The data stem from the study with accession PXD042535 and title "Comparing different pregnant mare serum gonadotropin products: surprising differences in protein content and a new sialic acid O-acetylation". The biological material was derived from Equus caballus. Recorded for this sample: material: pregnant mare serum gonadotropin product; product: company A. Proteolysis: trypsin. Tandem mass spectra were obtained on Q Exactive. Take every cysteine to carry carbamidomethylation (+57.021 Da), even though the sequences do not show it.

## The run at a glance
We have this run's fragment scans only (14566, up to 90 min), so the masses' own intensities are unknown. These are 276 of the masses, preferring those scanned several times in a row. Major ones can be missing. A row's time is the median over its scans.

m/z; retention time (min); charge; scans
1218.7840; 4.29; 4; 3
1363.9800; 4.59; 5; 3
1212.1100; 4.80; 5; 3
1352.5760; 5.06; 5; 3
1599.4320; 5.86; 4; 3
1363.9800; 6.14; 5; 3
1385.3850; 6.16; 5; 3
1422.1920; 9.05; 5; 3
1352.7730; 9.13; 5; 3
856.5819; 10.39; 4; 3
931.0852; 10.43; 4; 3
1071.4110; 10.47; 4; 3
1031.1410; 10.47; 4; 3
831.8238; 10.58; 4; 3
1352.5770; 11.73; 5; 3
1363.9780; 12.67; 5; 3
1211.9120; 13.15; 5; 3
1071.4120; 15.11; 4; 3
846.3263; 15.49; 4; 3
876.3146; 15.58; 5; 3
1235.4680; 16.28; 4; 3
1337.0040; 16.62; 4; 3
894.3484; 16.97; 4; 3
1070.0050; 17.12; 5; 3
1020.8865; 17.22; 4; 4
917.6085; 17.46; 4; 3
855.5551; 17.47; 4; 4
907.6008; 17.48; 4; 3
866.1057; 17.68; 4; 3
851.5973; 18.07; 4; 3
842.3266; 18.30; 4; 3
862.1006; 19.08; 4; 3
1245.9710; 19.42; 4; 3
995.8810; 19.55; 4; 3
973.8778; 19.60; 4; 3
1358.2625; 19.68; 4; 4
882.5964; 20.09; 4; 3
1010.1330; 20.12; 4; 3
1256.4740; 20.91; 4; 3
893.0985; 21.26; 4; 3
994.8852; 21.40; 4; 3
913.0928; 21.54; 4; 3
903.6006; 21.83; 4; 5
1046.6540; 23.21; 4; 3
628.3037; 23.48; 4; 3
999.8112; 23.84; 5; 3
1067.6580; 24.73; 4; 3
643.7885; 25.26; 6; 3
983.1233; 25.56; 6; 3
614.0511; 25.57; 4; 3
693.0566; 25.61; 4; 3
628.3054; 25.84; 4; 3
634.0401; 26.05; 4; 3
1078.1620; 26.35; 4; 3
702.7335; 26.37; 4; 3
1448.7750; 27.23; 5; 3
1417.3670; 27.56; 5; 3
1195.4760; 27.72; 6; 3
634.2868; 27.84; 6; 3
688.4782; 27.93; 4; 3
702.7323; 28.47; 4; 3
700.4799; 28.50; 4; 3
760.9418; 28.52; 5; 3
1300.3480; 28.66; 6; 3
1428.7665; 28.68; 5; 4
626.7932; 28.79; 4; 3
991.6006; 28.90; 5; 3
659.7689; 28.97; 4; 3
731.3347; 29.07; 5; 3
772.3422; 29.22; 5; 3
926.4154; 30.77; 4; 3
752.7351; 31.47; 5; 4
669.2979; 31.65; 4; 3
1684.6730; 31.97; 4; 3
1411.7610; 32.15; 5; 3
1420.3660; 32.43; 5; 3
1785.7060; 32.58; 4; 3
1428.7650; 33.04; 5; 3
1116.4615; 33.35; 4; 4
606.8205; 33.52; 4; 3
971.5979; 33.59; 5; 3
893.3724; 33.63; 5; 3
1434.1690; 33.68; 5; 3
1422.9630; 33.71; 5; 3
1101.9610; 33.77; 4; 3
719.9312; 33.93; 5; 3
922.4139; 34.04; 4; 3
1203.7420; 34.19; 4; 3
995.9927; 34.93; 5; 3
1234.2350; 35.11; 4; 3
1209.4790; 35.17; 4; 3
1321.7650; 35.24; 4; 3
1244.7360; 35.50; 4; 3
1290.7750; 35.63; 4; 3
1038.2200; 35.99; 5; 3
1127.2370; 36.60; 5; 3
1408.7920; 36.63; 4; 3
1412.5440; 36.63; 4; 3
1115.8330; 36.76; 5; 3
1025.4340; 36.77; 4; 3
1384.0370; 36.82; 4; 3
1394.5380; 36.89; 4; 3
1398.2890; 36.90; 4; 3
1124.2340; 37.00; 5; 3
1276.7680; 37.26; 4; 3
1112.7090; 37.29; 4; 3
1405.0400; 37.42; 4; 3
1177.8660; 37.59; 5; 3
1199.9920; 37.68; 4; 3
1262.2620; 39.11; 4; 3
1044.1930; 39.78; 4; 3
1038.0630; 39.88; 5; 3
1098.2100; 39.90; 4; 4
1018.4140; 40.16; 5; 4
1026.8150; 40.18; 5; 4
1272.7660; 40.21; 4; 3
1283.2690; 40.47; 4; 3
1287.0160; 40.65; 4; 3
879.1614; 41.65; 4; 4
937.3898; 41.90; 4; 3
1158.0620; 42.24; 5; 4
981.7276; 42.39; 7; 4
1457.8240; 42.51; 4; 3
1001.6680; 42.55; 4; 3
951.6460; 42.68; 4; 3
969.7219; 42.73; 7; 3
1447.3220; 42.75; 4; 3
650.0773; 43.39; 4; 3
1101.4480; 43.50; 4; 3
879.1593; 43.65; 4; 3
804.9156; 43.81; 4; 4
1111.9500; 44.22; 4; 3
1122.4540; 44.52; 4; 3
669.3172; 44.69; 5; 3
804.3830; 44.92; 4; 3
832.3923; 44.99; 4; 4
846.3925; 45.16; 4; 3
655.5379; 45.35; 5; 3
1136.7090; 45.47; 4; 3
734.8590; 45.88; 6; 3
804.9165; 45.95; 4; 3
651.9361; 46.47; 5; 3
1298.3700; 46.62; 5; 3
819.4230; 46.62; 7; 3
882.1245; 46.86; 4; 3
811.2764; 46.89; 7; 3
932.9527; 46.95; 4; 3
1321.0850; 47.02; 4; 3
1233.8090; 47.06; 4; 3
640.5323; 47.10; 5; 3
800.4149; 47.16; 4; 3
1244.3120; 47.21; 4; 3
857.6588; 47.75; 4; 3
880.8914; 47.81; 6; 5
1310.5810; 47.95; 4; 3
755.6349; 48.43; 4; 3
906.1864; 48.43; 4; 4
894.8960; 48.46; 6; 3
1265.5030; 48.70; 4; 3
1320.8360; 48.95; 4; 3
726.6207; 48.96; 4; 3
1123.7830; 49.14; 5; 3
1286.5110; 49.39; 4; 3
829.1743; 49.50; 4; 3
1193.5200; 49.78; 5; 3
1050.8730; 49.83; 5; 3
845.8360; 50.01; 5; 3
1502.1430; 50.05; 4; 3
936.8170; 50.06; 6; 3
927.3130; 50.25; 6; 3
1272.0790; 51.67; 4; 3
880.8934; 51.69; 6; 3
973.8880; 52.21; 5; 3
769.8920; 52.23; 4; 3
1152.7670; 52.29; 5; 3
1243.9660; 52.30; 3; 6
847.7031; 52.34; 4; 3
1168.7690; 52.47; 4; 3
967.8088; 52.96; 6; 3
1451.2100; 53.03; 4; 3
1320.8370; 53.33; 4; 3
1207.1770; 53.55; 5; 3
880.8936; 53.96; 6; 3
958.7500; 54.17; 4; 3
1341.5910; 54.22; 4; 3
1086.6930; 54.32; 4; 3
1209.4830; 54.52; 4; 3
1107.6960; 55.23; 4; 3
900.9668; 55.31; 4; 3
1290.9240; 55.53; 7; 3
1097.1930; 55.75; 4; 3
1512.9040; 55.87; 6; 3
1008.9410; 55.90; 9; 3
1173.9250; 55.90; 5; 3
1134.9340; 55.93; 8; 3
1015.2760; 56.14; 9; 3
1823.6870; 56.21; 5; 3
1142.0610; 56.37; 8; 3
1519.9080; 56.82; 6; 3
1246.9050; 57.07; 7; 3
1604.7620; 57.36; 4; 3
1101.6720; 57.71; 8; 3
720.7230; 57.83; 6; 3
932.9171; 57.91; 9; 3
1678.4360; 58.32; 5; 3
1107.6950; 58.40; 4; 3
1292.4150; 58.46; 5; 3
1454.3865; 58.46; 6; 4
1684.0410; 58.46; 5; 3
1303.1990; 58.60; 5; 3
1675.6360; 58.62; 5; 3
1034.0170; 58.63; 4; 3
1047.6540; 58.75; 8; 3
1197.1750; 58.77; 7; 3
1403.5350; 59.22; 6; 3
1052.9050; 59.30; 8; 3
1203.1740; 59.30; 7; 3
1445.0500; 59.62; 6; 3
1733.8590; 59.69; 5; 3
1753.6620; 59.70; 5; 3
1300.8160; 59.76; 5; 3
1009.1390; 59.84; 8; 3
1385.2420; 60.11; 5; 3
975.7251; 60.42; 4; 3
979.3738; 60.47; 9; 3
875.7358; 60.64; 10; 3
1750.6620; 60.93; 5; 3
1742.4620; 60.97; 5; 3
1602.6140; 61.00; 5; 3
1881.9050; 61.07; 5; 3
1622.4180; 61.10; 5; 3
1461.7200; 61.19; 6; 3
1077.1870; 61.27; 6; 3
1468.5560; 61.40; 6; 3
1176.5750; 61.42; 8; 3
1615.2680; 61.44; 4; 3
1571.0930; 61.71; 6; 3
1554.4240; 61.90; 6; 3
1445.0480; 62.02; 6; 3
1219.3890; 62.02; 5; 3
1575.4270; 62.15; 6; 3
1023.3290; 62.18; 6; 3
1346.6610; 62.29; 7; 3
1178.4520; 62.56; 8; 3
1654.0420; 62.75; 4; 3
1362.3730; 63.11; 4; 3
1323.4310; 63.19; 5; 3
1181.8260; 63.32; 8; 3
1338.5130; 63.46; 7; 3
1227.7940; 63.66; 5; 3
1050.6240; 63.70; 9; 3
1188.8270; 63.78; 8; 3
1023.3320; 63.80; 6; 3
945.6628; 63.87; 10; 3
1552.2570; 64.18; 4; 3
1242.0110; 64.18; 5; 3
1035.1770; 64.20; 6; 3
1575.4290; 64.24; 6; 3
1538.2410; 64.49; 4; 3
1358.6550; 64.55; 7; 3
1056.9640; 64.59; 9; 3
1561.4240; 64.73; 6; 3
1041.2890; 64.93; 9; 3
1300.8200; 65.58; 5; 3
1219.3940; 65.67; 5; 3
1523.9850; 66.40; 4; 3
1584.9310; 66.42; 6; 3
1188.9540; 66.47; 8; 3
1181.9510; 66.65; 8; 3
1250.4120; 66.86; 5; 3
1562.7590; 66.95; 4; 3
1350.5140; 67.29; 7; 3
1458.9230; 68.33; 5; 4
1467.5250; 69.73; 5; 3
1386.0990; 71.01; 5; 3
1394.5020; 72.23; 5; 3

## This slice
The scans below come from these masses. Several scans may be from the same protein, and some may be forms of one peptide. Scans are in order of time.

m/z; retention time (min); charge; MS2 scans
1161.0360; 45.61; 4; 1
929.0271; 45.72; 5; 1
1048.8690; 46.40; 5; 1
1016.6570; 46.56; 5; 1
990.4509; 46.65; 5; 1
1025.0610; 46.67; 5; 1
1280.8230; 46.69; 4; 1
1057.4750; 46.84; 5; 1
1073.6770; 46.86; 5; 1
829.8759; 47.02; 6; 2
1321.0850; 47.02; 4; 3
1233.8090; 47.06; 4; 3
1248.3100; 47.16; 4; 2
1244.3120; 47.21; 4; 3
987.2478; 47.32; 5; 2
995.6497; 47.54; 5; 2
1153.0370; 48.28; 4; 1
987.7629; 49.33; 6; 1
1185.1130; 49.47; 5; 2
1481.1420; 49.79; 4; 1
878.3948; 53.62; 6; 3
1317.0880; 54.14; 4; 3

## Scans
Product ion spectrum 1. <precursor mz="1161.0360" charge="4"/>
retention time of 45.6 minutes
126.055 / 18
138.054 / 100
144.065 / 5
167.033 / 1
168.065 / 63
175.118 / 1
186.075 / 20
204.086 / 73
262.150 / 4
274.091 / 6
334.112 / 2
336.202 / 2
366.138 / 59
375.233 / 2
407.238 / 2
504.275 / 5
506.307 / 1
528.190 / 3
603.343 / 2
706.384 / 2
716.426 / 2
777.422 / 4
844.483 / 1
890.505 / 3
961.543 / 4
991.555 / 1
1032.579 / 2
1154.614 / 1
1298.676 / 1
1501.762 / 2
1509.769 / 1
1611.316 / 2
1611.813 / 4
Peak identities: 175.118 (y1), 262.150 (y2), 375.233 (y3), 504.275 (y4), 603.343 (y5), 716.426 (y6), 844.483 (y7), 991.555 (y8), 1154.614 (y9), 1298.676 (y11), 336.202 (b3), 407.238 (b4), 506.307 (b5), 706.384 (b7), 777.422 (b8), 890.505 (b9), 961.543 (b10), 1032.579 (b11), 138.054 (oxonium HexNAc fragment), 144.065 (oxonium HexNAc fragment), 168.065 (oxonium HexNAc-2H2O), 186.075 (oxonium HexNAc-H2O), 204.086 (oxonium HexNAc), 366.138 (oxonium HexHexNAc), 528.190 (oxonium Hex2HexNAc), 1509.769 (Y0++), 1611.316 (Y1++), 1611.813 (Y1++ isotope)
Likeliest peptide: VVHAVEAALAAFNAQNN[Glycan:HexNAc4Hex5]GSYFQLVEISR
Probability correct: 90%

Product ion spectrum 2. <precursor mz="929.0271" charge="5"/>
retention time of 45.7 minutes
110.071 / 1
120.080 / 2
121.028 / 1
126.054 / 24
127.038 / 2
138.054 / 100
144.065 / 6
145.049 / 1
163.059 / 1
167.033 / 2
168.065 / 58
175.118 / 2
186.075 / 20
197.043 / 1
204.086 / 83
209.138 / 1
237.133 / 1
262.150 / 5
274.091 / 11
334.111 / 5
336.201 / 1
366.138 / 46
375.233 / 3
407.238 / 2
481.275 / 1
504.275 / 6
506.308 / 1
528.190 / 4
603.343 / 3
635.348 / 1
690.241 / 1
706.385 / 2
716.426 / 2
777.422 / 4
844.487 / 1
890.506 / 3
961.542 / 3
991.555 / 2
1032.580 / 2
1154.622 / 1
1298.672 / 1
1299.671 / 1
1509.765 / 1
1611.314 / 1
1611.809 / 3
Peak identities: 175.118 (y1), 262.150 (y2), 375.233 (y3), 504.275 (y4), 603.343 (y5), 716.426 (y6), 844.487 (y7), 991.555 (y8), 1154.622 (y9), 1298.672 (y11), 336.201 (b3), 407.238 (b4), 506.308 (b5), 635.348 (b6), 706.385 (b7), 777.422 (b8), 890.506 (b9), 961.542 (b10), 481.275 (b10++), 1032.580 (b11), 138.054 (oxonium HexNAc fragment), 144.065 (oxonium HexNAc fragment), 168.065 (oxonium HexNAc-2H2O), 186.075 (oxonium HexNAc-H2O), 204.086 (oxonium HexNAc), 366.138 (oxonium HexHexNAc), 528.190 (oxonium Hex2HexNAc), 1509.765 (Y0++), 1611.314 (Y1++), 209.138 (internal VH-CO), 237.133 (internal VH), 110.071 (Imm-H), 120.080 (Imm-F), 1299.671 (y11 isotope), 1611.809 (Y1++ isotope)
Likeliest peptide: VVHAVEAALAAFNAQNN[Glycan:HexNAc4Hex5]GSYFQLVEISR
Probability correct: 90%

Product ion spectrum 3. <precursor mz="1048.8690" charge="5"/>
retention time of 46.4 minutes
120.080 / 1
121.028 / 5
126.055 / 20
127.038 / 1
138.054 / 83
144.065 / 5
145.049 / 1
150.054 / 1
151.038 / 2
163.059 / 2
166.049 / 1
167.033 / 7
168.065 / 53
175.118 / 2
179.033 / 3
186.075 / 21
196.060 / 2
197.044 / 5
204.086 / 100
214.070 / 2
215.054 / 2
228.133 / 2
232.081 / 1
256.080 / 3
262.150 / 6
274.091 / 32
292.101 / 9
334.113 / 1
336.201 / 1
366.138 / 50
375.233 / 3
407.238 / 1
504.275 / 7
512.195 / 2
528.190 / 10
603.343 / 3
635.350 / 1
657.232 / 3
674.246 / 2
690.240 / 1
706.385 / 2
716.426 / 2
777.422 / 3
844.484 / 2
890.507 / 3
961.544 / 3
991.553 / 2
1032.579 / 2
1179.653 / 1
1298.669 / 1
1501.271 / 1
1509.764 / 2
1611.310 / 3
Peak identities: 175.118 (y1), 262.150 (y2), 375.233 (y3), 504.275 (y4), 603.343 (y5), 716.426 (y6), 844.484 (y7), 991.553 (y8), 1298.669 (y11), 336.201 (b3), 407.238 (b4), 635.350 (b6), 706.385 (b7), 777.422 (b8), 890.507 (b9), 961.544 (b10), 1032.579 (b11), 1179.653 (b12), 138.054 (oxonium HexNAc fragment), 144.065 (oxonium HexNAc fragment), 168.065 (oxonium HexNAc-2H2O), 186.075 (oxonium HexNAc-H2O), 204.086 (oxonium HexNAc), 274.091 (oxonium NeuAc-H2O), 292.101 (oxonium NeuAc), 366.138 (oxonium HexHexNAc), 512.195 (oxonium HexHexNAcFuc), 528.190 (oxonium Hex2HexNAc), 657.232 (oxonium HexHexNAcNeuAc), 1509.764 (Y0++), 1611.310 (Y1++), 120.080 (Imm-F)
Likeliest peptide: VVHAVEAALAAFNAQNN[Glycan:HexNAc4Hex6Fuc1NeuAc1]GSYFQLVEISR
Probability correct: 90%

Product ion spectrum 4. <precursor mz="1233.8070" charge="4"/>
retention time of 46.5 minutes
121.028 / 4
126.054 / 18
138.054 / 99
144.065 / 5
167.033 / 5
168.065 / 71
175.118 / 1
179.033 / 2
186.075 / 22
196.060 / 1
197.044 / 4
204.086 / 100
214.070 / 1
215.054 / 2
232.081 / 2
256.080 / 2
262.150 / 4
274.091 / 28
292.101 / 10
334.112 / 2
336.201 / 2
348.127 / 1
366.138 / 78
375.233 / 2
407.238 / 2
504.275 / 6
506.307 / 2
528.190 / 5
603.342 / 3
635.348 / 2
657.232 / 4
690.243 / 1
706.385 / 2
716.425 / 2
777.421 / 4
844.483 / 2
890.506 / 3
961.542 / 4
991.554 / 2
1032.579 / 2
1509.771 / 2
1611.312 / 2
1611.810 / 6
Peak identities: 175.118 (y1), 262.150 (y2), 375.233 (y3), 504.275 (y4), 603.342 (y5), 716.425 (y6), 844.483 (y7), 991.554 (y8), 336.201 (b3), 407.238 (b4), 506.307 (b5), 635.348 (b6), 706.385 (b7), 777.421 (b8), 890.506 (b9), 961.542 (b10), 1032.579 (b11), 138.054 (oxonium HexNAc fragment), 144.065 (oxonium HexNAc fragment), 168.065 (oxonium HexNAc-2H2O), 186.075 (oxonium HexNAc-H2O), 204.086 (oxonium HexNAc), 274.091 (oxonium NeuAc-H2O), 292.101 (oxonium NeuAc), 366.138 (oxonium HexHexNAc), 528.190 (oxonium Hex2HexNAc), 657.232 (oxonium HexHexNAcNeuAc), 1509.771 (Y0++), 1611.312 (Y1++), 1611.810 (Y1++ isotope)
Likeliest peptide: VVHAVEAALAAFNAQNN[Glycan:HexNAc4Hex5NeuAc1]GSYFQLVEISR
Probability correct: 90%

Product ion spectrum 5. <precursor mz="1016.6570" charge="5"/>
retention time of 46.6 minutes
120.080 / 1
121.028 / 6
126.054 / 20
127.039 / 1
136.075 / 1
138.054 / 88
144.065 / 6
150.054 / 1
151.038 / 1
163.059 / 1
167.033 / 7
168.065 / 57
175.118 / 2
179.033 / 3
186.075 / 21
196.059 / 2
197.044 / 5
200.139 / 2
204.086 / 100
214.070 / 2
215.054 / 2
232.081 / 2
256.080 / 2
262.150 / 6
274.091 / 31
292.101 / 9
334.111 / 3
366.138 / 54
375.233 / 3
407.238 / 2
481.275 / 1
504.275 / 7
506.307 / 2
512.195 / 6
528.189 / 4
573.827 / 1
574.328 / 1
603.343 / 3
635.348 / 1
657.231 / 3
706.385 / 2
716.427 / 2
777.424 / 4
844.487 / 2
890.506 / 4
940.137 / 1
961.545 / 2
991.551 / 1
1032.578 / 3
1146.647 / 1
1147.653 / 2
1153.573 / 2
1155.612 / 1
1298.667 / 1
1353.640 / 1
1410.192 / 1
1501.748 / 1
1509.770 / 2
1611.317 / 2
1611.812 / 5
Peak identities: 175.118 (y1), 262.150 (y2), 375.233 (y3), 504.275 (y4), 603.343 (y5), 716.427 (y6), 844.487 (y7), 991.551 (y8), 1298.667 (y11), 407.238 (b4), 506.307 (b5), 635.348 (b6), 706.385 (b7), 777.424 (b8), 890.506 (b9), 961.545 (b10), 481.275 (b10++), 1032.578 (b11), 138.054 (oxonium HexNAc fragment), 144.065 (oxonium HexNAc fragment), 168.065 (oxonium HexNAc-2H2O), 186.075 (oxonium HexNAc-H2O), 204.086 (oxonium HexNAc), 274.091 (oxonium NeuAc-H2O), 292.101 (oxonium NeuAc), 366.138 (oxonium HexHexNAc), 512.195 (oxonium HexHexNAcFuc), 528.189 (oxonium Hex2HexNAc), 657.231 (oxonium HexHexNAcNeuAc), 1509.770 (Y0++), 1611.317 (Y1++), 120.080 (Imm-F), 136.075 (Imm-Y), 1611.812 (Y1++ isotope)
Likeliest peptide: VVHAVEAALAAFNAQNN[Glycan:HexNAc4Hex5Fuc1NeuAc1]GSYFQLVEISR selected as M+1
Probability correct: 90%

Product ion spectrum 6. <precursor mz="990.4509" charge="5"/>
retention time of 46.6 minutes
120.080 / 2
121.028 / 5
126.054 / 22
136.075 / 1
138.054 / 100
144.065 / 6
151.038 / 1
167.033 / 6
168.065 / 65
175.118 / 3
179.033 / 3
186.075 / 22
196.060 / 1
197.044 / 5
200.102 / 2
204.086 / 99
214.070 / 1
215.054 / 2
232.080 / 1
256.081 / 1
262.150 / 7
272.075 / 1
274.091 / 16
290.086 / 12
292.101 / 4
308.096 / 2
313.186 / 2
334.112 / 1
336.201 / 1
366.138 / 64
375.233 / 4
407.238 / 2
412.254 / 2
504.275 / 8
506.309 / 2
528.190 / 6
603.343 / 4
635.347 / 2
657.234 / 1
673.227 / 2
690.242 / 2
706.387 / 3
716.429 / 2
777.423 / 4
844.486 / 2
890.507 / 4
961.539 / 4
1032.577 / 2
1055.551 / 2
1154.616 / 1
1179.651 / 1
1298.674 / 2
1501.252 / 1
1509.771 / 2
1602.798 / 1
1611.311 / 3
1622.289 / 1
Peak identities: 175.118 (y1), 262.150 (y2), 375.233 (y3), 504.275 (y4), 603.343 (y5), 716.429 (y6), 844.486 (y7), 1154.616 (y9), 1298.674 (y11), 336.201 (b3), 407.238 (b4), 506.309 (b5), 635.347 (b6), 706.387 (b7), 777.423 (b8), 890.507 (b9), 961.539 (b10), 1032.577 (b11), 1179.651 (b12), 138.054 (oxonium HexNAc fragment), 144.065 (oxonium HexNAc fragment), 168.065 (oxonium HexNAc-2H2O), 186.075 (oxonium HexNAc-H2O), 204.086 (oxonium HexNAc), 290.086 (oxonium NeuGc-H2O), 308.096 (oxonium NeuGc), 366.138 (oxonium HexHexNAc), 528.190 (oxonium Hex2HexNAc), 1509.771 (Y0++), 1611.311 (Y1++), 200.102 (internal AQ), 120.080 (Imm-F), 136.075 (Imm-Y)
Likeliest peptide: VVHAVEAALAAFNAQNNGSYFQLVEISR with an N-glycan of about 1930 Da, composition not settled
Probability correct: 90%

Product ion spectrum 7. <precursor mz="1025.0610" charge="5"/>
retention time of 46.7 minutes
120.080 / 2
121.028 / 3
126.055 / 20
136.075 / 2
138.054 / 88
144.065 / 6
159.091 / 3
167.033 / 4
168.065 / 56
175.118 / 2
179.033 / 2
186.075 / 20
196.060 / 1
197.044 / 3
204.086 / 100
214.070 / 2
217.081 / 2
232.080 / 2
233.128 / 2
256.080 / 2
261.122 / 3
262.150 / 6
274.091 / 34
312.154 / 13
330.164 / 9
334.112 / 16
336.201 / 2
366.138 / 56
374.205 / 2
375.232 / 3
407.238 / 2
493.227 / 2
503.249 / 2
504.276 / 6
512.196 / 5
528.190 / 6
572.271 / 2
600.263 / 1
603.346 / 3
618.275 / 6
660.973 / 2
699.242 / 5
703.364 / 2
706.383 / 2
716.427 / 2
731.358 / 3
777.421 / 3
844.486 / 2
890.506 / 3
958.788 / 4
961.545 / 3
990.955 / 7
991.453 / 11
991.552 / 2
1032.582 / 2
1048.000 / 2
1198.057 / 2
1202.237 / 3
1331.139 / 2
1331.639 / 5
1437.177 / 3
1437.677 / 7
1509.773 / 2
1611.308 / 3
Peak identities: 175.118 (y1), 262.150 (y2), 375.232 (y3), 504.276 (y4), 603.346 (y5), 716.427 (y6), 844.486 (y7), 991.552 (y8), 336.201 (b3), 407.238 (b4), 706.383 (b7), 777.421 (b8), 890.506 (b9), 961.545 (b10), 1032.582 (b11), 138.054 (oxonium HexNAc fragment), 144.065 (oxonium HexNAc fragment), 168.065 (oxonium HexNAc-2H2O), 186.075 (oxonium HexNAc-H2O), 204.086 (oxonium HexNAc), 274.091 (oxonium NeuAc-H2O), 366.138 (oxonium HexHexNAc), 512.196 (oxonium HexHexNAcFuc), 528.190 (oxonium Hex2HexNAc), 1509.773 (Y0++), 1611.308 (Y1++), 312.154 (internal EIS-H2O), 330.164 (internal EIS), 120.080 (Imm-F), 136.075 (Imm-Y)
Likeliest peptide: VVHAVEAALAAFNAQNN[Glycan:HexNAc5Hex4Fuc1NeuAc1]GSYFQLVEISR selected as M+2
Probability correct: 90%

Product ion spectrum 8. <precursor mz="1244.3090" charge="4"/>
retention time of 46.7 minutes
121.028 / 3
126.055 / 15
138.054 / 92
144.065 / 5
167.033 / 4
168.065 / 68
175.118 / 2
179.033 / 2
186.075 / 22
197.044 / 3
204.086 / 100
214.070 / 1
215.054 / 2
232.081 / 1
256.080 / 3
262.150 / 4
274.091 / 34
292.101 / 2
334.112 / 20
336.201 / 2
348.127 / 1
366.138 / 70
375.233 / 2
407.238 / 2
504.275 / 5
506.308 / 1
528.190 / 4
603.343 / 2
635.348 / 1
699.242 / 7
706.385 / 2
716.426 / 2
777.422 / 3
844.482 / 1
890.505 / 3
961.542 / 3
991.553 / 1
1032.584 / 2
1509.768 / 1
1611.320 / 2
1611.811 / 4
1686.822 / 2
Peak identities: 175.118 (y1), 262.150 (y2), 375.233 (y3), 504.275 (y4), 603.343 (y5), 716.426 (y6), 844.482 (y7), 991.553 (y8), 336.201 (b3), 407.238 (b4), 506.308 (b5), 635.348 (b6), 706.385 (b7), 777.422 (b8), 890.505 (b9), 961.542 (b10), 1032.584 (b11), 138.054 (oxonium HexNAc fragment), 144.065 (oxonium HexNAc fragment), 168.065 (oxonium HexNAc-2H2O), 186.075 (oxonium HexNAc-H2O), 204.086 (oxonium HexNAc), 366.138 (oxonium HexHexNAc), 528.190 (oxonium Hex2HexNAc), 1509.768 (Y0++), 1611.320 (Y1++), 1611.811 (Y1++ isotope)
Likeliest peptide: VVHAVEAALAAFNAQNNGSYFQLVEISR, glycosylated (about 1956 Da of glycan, composition uncertain)
Probability correct: 90%

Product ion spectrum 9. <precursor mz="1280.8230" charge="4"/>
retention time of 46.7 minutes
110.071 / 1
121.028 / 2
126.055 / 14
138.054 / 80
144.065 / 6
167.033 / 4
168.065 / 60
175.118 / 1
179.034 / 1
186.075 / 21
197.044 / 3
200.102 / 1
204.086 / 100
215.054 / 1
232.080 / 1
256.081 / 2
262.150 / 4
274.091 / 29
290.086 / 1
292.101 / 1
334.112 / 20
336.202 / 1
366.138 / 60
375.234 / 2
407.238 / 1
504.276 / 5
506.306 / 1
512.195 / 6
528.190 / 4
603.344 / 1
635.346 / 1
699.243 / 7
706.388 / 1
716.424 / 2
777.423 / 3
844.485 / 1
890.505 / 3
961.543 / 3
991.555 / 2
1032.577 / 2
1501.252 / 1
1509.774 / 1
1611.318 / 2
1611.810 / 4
Peak identities: 175.118 (y1), 262.150 (y2), 375.234 (y3), 504.276 (y4), 603.344 (y5), 716.424 (y6), 844.485 (y7), 991.555 (y8), 336.202 (b3), 407.238 (b4), 506.306 (b5), 635.346 (b6), 706.388 (b7), 777.423 (b8), 890.505 (b9), 961.543 (b10), 1032.577 (b11), 138.054 (oxonium HexNAc fragment), 144.065 (oxonium HexNAc fragment), 168.065 (oxonium HexNAc-2H2O), 186.075 (oxonium HexNAc-H2O), 204.086 (oxonium HexNAc), 366.138 (oxonium HexHexNAc), 512.195 (oxonium HexHexNAcFuc), 528.190 (oxonium Hex2HexNAc), 1509.774 (Y0++), 1611.318 (Y1++), 200.102 (internal AQ), 110.071 (Imm-H), 1611.810 (Y1++ isotope)
Likeliest peptide: VVHAVEAALAAFNAQNNGSYFQLVEISR with an N-glycan of about 2102 Da, composition not settled
Probability correct: 90%

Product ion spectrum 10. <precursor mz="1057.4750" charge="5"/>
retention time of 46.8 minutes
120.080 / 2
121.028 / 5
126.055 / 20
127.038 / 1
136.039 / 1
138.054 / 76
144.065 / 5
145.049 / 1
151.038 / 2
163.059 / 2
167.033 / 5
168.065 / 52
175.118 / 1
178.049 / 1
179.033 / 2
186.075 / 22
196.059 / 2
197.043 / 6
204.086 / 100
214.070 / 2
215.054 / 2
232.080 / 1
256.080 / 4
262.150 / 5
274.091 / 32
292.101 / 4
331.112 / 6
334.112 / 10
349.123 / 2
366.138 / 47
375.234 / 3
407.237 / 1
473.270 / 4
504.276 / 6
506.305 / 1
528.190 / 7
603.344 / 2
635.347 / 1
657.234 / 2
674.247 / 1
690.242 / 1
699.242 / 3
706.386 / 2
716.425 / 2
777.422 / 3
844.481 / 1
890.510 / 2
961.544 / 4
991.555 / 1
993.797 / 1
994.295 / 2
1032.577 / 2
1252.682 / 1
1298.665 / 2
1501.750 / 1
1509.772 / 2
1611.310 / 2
Peak identities: 175.118 (y1), 262.150 (y2), 375.234 (y3), 504.276 (y4), 603.344 (y5), 716.425 (y6), 844.481 (y7), 991.555 (y8), 1298.665 (y11), 407.237 (b4), 506.305 (b5), 635.347 (b6), 706.386 (b7), 777.422 (b8), 890.510 (b9), 961.544 (b10), 1032.577 (b11), 138.054 (oxonium HexNAc fragment), 144.065 (oxonium HexNAc fragment), 168.065 (oxonium HexNAc-2H2O), 186.075 (oxonium HexNAc-H2O), 204.086 (oxonium HexNAc), 366.138 (oxonium HexHexNAc), 528.190 (oxonium Hex2HexNAc), 1509.772 (Y0++), 1611.310 (Y1++), 120.080 (Imm-F)
Likeliest peptide: VVHAVEAALAAFNAQNNGSYFQLVEISR plus an N-glycan near 2264 Da; its composition is open, taking the precursor as the M+1 isotope peak
Probability correct: 90%

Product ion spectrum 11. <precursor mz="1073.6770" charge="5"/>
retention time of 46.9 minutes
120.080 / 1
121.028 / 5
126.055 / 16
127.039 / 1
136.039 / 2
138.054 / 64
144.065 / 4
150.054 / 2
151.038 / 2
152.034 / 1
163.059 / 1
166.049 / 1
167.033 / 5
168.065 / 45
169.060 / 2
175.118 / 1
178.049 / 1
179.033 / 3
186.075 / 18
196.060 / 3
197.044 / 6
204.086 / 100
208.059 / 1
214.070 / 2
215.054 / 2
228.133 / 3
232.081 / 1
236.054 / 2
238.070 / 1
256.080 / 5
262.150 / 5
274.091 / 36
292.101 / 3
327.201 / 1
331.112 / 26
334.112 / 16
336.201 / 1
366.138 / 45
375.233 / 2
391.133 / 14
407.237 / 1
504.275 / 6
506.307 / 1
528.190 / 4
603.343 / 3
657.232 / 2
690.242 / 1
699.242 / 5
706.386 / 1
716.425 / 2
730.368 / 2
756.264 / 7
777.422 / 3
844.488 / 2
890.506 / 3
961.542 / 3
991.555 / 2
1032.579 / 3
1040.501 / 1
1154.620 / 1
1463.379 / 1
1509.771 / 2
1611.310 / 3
Peak identities: 175.118 (y1), 262.150 (y2), 375.233 (y3), 504.275 (y4), 603.343 (y5), 716.425 (y6), 844.488 (y7), 991.555 (y8), 1154.620 (y9), 336.201 (b3), 407.237 (b4), 506.307 (b5), 706.386 (b7), 777.422 (b8), 890.506 (b9), 961.542 (b10), 1032.579 (b11), 138.054 (oxonium HexNAc fragment), 144.065 (oxonium HexNAc fragment), 168.065 (oxonium HexNAc-2H2O), 186.075 (oxonium HexNAc-H2O), 204.086 (oxonium HexNAc), 274.091 (oxonium NeuAc-H2O), 292.101 (oxonium NeuAc), 366.138 (oxonium HexHexNAc), 528.190 (oxonium Hex2HexNAc), 657.232 (oxonium HexHexNAcNeuAc), 1509.771 (Y0++), 1611.310 (Y1++), 327.201 (internal AALA), 120.080 (Imm-F)
Likeliest peptide: VVHAVEAALAAFNAQNNGSYFQLVEISR, glycosylated (about 2345 Da of glycan, composition uncertain), taking the precursor as the M+1 isotope peak
Probability correct: 90%

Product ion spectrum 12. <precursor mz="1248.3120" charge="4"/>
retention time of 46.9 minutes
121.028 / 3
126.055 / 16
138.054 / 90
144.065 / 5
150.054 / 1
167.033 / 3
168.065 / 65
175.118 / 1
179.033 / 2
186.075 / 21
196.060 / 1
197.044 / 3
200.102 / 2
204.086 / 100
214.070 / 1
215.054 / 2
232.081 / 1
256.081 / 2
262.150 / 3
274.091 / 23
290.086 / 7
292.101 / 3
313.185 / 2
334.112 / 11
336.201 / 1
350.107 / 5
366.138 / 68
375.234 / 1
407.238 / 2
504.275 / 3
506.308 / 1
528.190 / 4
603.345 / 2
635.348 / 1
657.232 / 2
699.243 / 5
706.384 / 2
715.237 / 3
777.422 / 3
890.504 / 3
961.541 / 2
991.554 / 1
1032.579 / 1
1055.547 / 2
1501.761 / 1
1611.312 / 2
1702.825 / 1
Peak identities: none
Likeliest peptide: no confident match

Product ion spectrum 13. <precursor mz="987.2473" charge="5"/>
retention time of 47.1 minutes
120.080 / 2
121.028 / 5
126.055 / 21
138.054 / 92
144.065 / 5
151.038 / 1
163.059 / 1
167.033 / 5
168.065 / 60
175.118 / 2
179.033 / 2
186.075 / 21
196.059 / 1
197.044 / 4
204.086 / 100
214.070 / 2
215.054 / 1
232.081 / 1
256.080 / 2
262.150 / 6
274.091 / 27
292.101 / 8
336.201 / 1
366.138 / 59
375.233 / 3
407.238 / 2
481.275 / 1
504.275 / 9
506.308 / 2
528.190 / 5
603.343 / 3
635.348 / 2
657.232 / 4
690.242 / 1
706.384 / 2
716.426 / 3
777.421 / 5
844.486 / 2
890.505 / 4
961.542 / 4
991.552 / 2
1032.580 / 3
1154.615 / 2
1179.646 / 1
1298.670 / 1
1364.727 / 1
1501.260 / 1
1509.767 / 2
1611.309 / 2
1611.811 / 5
Peak identities: 175.118 (y1), 262.150 (y2), 375.233 (y3), 504.275 (y4), 603.343 (y5), 716.426 (y6), 844.486 (y7), 991.552 (y8), 1154.615 (y9), 1298.670 (y11), 336.201 (b3), 407.238 (b4), 506.308 (b5), 635.348 (b6), 706.384 (b7), 777.421 (b8), 890.505 (b9), 961.542 (b10), 481.275 (b10++), 1032.580 (b11), 1179.646 (b12), 1364.727 (b14), 138.054 (oxonium HexNAc fragment), 144.065 (oxonium HexNAc fragment), 168.065 (oxonium HexNAc-2H2O), 186.075 (oxonium HexNAc-H2O), 204.086 (oxonium HexNAc), 274.091 (oxonium NeuAc-H2O), 292.101 (oxonium NeuAc), 366.138 (oxonium HexHexNAc), 528.190 (oxonium Hex2HexNAc), 657.232 (oxonium HexHexNAcNeuAc), 1509.767 (Y0++), 1611.309 (Y1++), 120.080 (Imm-F), 1611.811 (Y1++ isotope)
Likeliest peptide: VVHAVEAALAAFNAQNN[Glycan:HexNAc4Hex5NeuAc1]GSYFQLVEISR
Probability correct: 90%

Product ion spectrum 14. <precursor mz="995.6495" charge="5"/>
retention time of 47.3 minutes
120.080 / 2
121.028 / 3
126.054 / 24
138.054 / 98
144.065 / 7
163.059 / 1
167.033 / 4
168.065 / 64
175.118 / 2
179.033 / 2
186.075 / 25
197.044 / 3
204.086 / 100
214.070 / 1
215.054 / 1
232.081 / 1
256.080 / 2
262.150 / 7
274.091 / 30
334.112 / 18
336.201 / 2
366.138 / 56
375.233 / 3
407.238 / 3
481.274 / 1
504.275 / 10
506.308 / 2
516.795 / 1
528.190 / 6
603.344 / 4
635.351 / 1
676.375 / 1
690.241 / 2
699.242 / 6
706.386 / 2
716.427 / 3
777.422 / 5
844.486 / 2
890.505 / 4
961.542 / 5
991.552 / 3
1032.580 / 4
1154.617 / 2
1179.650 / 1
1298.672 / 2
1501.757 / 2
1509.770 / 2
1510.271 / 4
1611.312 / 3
Peak identities: 175.118 (y1), 262.150 (y2), 375.233 (y3), 504.275 (y4), 603.344 (y5), 716.427 (y6), 844.486 (y7), 991.552 (y8), 1154.617 (y9), 1298.672 (y11), 336.201 (b3), 407.238 (b4), 506.308 (b5), 635.351 (b6), 706.386 (b7), 777.422 (b8), 890.505 (b9), 961.542 (b10), 481.274 (b10++), 1032.580 (b11), 516.795 (b11++), 1179.650 (b12), 138.054 (oxonium HexNAc fragment), 144.065 (oxonium HexNAc fragment), 168.065 (oxonium HexNAc-2H2O), 186.075 (oxonium HexNAc-H2O), 204.086 (oxonium HexNAc), 366.138 (oxonium HexHexNAc), 528.190 (oxonium Hex2HexNAc), 1509.770 (Y0++), 1611.312 (Y1++), 120.080 (Imm-F), 1510.271 (Y0++ isotope)
Likeliest peptide: VVHAVEAALAAFNAQNNGSYFQLVEISR carrying about 1956 Da of N-glycan of unsettled composition
Probability correct: 90%

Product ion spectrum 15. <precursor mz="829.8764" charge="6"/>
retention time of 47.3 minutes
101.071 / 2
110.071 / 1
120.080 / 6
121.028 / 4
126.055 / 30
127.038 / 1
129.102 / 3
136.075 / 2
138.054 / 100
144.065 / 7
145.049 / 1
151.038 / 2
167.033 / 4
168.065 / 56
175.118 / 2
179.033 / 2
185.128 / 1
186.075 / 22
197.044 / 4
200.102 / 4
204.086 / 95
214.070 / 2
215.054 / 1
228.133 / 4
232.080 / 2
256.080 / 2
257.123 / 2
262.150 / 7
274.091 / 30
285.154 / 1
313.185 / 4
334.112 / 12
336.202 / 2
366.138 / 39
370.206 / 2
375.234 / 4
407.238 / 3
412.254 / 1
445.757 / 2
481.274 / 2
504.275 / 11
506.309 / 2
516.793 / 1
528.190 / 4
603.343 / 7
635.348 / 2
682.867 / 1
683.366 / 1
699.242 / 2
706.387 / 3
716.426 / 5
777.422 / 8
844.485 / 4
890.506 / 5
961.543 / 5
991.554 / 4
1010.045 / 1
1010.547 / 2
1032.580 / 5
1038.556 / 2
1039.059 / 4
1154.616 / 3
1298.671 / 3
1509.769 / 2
Peak identities: none
Likeliest peptide: not identified

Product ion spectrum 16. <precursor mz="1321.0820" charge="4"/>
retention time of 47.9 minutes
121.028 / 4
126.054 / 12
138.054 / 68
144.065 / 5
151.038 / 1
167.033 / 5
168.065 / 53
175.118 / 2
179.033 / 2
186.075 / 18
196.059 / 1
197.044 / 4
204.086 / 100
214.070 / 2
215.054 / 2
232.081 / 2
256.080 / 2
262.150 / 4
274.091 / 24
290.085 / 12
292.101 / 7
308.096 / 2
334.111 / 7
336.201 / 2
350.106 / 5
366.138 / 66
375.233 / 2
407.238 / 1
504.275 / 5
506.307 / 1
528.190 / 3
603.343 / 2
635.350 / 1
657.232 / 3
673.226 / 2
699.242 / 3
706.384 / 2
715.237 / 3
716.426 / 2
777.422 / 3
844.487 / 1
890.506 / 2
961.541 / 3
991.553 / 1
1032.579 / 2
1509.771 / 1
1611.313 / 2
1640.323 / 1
Peak identities: 175.118 (y1), 262.150 (y2), 375.233 (y3), 504.275 (y4), 603.343 (y5), 716.426 (y6), 844.487 (y7), 991.553 (y8), 336.201 (b3), 407.238 (b4), 506.307 (b5), 635.350 (b6), 706.384 (b7), 777.422 (b8), 890.506 (b9), 961.541 (b10), 1032.579 (b11), 138.054 (oxonium HexNAc fragment), 144.065 (oxonium HexNAc fragment), 168.065 (oxonium HexNAc-2H2O), 186.075 (oxonium HexNAc-H2O), 204.086 (oxonium HexNAc), 274.091 (oxonium NeuAc-H2O), 290.085 (oxonium NeuGc-H2O), 292.101 (oxonium NeuAc), 308.096 (oxonium NeuGc), 366.138 (oxonium HexHexNAc), 528.190 (oxonium Hex2HexNAc), 657.232 (oxonium HexHexNAcNeuAc), 1509.771 (Y0++), 1611.313 (Y1++)
Likeliest peptide: VVHAVEAALAAFNAQNN[Glycan:HexNAc5Hex4NeuAc1NeuGc1]GSYFQLVEISR selected as M+1
Probability correct: 90%

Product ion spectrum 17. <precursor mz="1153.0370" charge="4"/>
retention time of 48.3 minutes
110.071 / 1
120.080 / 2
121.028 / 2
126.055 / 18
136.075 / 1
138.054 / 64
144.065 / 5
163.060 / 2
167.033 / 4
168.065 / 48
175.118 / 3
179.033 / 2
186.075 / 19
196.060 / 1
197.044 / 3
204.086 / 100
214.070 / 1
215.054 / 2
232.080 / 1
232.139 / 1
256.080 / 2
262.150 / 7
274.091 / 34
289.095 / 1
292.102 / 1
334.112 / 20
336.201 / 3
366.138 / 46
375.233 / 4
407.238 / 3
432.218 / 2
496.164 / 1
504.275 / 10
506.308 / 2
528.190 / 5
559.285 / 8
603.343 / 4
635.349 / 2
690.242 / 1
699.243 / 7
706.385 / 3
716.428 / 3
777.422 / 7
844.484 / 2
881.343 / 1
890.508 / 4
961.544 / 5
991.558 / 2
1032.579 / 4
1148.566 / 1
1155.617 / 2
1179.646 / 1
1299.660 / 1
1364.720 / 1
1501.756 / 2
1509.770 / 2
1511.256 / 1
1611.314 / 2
Peak identities: 175.118 (y1), 262.150 (y2), 375.233 (y3), 504.275 (y4), 603.343 (y5), 716.428 (y6), 844.484 (y7), 991.558 (y8), 336.201 (b3), 407.238 (b4), 506.308 (b5), 635.349 (b6), 706.385 (b7), 777.422 (b8), 890.508 (b9), 961.544 (b10), 1032.579 (b11), 1179.646 (b12), 1364.720 (b14), 1148.566 (y21-NH3++), 138.054 (oxonium HexNAc fragment), 144.065 (oxonium HexNAc fragment), 168.065 (oxonium HexNAc-2H2O), 186.075 (oxonium HexNAc-H2O), 204.086 (oxonium HexNAc), 274.091 (oxonium NeuAc-H2O), 292.102 (oxonium NeuAc), 366.138 (oxonium HexHexNAc), 528.190 (oxonium Hex2HexNAc), 1509.770 (Y0++), 1611.314 (Y1++), 110.071 (Imm-H), 120.080 (Imm-F), 136.075 (Imm-Y)
Likeliest peptide: VVHAVEAALAAFNAQNN[Glycan:HexNAc4Hex3NeuAc1]GSYFQLVEISR selected as M+1
Probability correct: 90%

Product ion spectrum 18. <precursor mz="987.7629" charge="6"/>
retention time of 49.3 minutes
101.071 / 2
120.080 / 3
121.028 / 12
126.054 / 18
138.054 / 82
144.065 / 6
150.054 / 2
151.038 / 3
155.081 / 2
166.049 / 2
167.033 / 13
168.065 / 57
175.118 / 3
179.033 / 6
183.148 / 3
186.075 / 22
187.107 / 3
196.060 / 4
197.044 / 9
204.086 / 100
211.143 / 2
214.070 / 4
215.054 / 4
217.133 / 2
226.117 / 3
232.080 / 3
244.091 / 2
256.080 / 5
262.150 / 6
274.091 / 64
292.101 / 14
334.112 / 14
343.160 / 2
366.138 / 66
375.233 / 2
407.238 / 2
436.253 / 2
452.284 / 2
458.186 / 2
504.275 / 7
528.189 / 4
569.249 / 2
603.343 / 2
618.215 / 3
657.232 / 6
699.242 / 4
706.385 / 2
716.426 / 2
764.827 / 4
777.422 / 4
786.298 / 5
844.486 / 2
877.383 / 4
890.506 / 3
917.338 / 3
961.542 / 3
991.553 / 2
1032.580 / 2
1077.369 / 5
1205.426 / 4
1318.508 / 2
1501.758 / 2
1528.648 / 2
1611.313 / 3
Peak identities: none
Likeliest peptide: none found

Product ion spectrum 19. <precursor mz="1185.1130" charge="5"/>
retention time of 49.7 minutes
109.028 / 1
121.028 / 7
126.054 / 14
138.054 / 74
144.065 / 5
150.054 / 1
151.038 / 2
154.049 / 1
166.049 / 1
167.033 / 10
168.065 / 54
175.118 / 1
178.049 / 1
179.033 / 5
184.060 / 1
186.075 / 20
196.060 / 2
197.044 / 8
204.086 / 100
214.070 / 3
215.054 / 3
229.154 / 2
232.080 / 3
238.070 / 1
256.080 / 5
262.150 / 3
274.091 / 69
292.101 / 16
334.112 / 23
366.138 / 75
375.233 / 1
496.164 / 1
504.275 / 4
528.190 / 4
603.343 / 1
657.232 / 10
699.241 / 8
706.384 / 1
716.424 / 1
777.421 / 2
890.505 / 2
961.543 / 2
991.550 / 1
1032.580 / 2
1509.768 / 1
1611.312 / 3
Peak identities: 175.118 (y1), 262.150 (y2), 375.233 (y3), 504.275 (y4), 603.343 (y5), 716.424 (y6), 991.550 (y8), 706.384 (b7), 777.421 (b8), 890.505 (b9), 961.543 (b10), 1032.580 (b11), 138.054 (oxonium HexNAc fragment), 144.065 (oxonium HexNAc fragment), 168.065 (oxonium HexNAc-2H2O), 186.075 (oxonium HexNAc-H2O), 204.086 (oxonium HexNAc), 274.091 (oxonium NeuAc-H2O), 292.101 (oxonium NeuAc), 366.138 (oxonium HexHexNAc), 528.190 (oxonium Hex2HexNAc), 657.232 (oxonium HexHexNAcNeuAc), 1509.768 (Y0++), 1611.312 (Y1++)
Likeliest peptide: VVHAVEAALAAFNAQNN[Glycan:HexNAc6Hex5NeuAc3]GSYFQLVEISR selected as M+1
Probability correct: 90%

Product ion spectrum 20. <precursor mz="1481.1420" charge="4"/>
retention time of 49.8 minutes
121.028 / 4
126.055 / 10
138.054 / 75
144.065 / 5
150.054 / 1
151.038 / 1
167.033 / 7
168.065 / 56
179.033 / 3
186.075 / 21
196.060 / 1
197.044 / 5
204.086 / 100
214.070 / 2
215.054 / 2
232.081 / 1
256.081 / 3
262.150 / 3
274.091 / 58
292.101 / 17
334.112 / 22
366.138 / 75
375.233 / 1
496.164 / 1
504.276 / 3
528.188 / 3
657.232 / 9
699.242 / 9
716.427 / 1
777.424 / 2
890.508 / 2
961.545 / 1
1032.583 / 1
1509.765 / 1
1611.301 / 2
Peak identities: 262.150 (y2), 375.233 (y3), 504.276 (y4), 716.427 (y6), 777.424 (b8), 890.508 (b9), 961.545 (b10), 1032.583 (b11), 138.054 (oxonium HexNAc fragment), 144.065 (oxonium HexNAc fragment), 168.065 (oxonium HexNAc-2H2O), 186.075 (oxonium HexNAc-H2O), 204.086 (oxonium HexNAc), 274.091 (oxonium NeuAc-H2O), 292.101 (oxonium NeuAc), 366.138 (oxonium HexHexNAc), 528.188 (oxonium Hex2HexNAc), 657.232 (oxonium HexHexNAcNeuAc), 1509.765 (Y0++), 1611.301 (Y1++)
Likeliest peptide: VVHAVEAALAAFNAQNN[Glycan:HexNAc6Hex5NeuAc3]GSYFQLVEISR selected as M+1
Probability correct: 90%

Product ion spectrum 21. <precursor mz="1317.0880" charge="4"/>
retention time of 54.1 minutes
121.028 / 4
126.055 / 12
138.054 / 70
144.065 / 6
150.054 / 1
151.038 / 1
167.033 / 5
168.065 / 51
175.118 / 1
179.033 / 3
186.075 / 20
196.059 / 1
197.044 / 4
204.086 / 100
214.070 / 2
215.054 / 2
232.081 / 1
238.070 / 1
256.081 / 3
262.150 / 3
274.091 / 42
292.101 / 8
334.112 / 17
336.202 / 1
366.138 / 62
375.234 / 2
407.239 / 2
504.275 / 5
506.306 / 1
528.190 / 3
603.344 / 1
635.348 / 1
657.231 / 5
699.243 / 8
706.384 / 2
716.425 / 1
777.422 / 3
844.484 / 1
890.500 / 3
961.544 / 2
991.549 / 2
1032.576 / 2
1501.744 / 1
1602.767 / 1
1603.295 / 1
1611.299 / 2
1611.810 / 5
Peak identities: none
Likeliest peptide: none found

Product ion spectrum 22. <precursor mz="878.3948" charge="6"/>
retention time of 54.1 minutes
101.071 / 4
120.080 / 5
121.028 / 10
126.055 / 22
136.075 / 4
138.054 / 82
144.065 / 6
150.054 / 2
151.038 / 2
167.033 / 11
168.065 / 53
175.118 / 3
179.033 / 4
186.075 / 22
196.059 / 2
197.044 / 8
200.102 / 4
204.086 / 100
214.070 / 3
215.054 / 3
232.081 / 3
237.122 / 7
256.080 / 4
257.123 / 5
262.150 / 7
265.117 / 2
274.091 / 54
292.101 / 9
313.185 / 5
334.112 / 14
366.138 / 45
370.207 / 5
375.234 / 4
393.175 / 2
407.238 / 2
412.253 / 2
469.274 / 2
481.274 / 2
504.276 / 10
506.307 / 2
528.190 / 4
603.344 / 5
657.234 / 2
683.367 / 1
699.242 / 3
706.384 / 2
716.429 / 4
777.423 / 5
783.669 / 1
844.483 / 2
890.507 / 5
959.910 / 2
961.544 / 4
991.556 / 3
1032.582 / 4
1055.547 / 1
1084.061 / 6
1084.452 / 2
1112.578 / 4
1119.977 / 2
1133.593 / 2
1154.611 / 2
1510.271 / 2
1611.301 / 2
Peak identities: none
Likeliest peptide: unassigned

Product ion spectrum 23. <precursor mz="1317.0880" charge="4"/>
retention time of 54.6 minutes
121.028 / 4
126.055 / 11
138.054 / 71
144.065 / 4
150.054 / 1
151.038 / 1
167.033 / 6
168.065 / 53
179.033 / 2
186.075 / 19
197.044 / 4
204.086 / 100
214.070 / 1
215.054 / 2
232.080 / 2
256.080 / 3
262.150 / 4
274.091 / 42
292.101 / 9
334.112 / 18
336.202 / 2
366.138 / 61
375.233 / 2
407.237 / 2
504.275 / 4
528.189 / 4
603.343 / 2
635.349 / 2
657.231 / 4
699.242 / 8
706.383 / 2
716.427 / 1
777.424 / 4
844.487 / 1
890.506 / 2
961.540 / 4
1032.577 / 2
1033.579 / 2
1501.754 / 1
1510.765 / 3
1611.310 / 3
Peak identities: none
Likeliest peptide: not identified

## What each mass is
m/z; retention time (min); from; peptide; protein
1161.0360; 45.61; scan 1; VVHAVEAALAAFNAQNN[Glycan:HexNAc4Hex5]GSYFQLVEISR; AHSG
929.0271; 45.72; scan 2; VVHAVEAALAAFNAQNN[Glycan:HexNAc4Hex5]GSYFQLVEISR; AHSG
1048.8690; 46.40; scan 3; VVHAVEAALAAFNAQNN[Glycan:HexNAc4Hex6Fuc1NeuAc1]GSYFQLVEISR; AHSG
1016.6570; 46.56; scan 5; VVHAVEAALAAFNAQNN[Glycan:HexNAc4Hex5Fuc1NeuAc1]GSYFQLVEISR selected as M+1; AHSG
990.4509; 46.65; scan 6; VVHAVEAALAAFNAQNNGSYFQLVEISR with an N-glycan of about 1930 Da, composition not settled; AHSG
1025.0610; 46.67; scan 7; VVHAVEAALAAFNAQNN[Glycan:HexNAc5Hex4Fuc1NeuAc1]GSYFQLVEISR selected as M+2; AHSG
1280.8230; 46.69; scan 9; VVHAVEAALAAFNAQNNGSYFQLVEISR carrying about 2102 Da of N-glycan of unsettled composition; AHSG
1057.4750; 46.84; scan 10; VVHAVEAALAAFNAQNNGSYFQLVEISR, glycosylated (about 2264 Da of glycan, composition uncertain), taking the precursor as the M+1 isotope peak; AHSG
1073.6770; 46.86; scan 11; VVHAVEAALAAFNAQNNGSYFQLVEISR with an N-glycan of about 2345 Da, composition not settled, taking the precursor as the M+1 isotope peak; AHSG
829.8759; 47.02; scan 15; unknown; -
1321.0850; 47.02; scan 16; VVHAVEAALAAFNAQNN[Glycan:HexNAc5Hex4NeuAc1NeuGc1]GSYFQLVEISR selected as M+1; AHSG
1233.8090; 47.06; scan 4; VVHAVEAALAAFNAQNN[Glycan:HexNAc4Hex5NeuAc1]GSYFQLVEISR; AHSG
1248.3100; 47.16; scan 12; unknown; -
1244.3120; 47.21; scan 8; VVHAVEAALAAFNAQNNGSYFQLVEISR plus an N-glycan near 1956 Da; its composition is open; AHSG
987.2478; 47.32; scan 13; VVHAVEAALAAFNAQNN[Glycan:HexNAc4Hex5NeuAc1]GSYFQLVEISR; AHSG
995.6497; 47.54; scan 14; VVHAVEAALAAFNAQNNGSYFQLVEISR carrying about 1956 Da of N-glycan of unsettled composition; AHSG
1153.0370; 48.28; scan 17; VVHAVEAALAAFNAQNN[Glycan:HexNAc4Hex3NeuAc1]GSYFQLVEISR selected as M+1; AHSG
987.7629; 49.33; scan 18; unknown; -
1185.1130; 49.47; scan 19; VVHAVEAALAAFNAQNN[Glycan:HexNAc6Hex5NeuAc3]GSYFQLVEISR selected as M+1; AHSG
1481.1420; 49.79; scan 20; VVHAVEAALAAFNAQNN[Glycan:HexNAc6Hex5NeuAc3]GSYFQLVEISR selected as M+1; AHSG
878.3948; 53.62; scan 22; unknown; -
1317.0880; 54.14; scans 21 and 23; unknown; -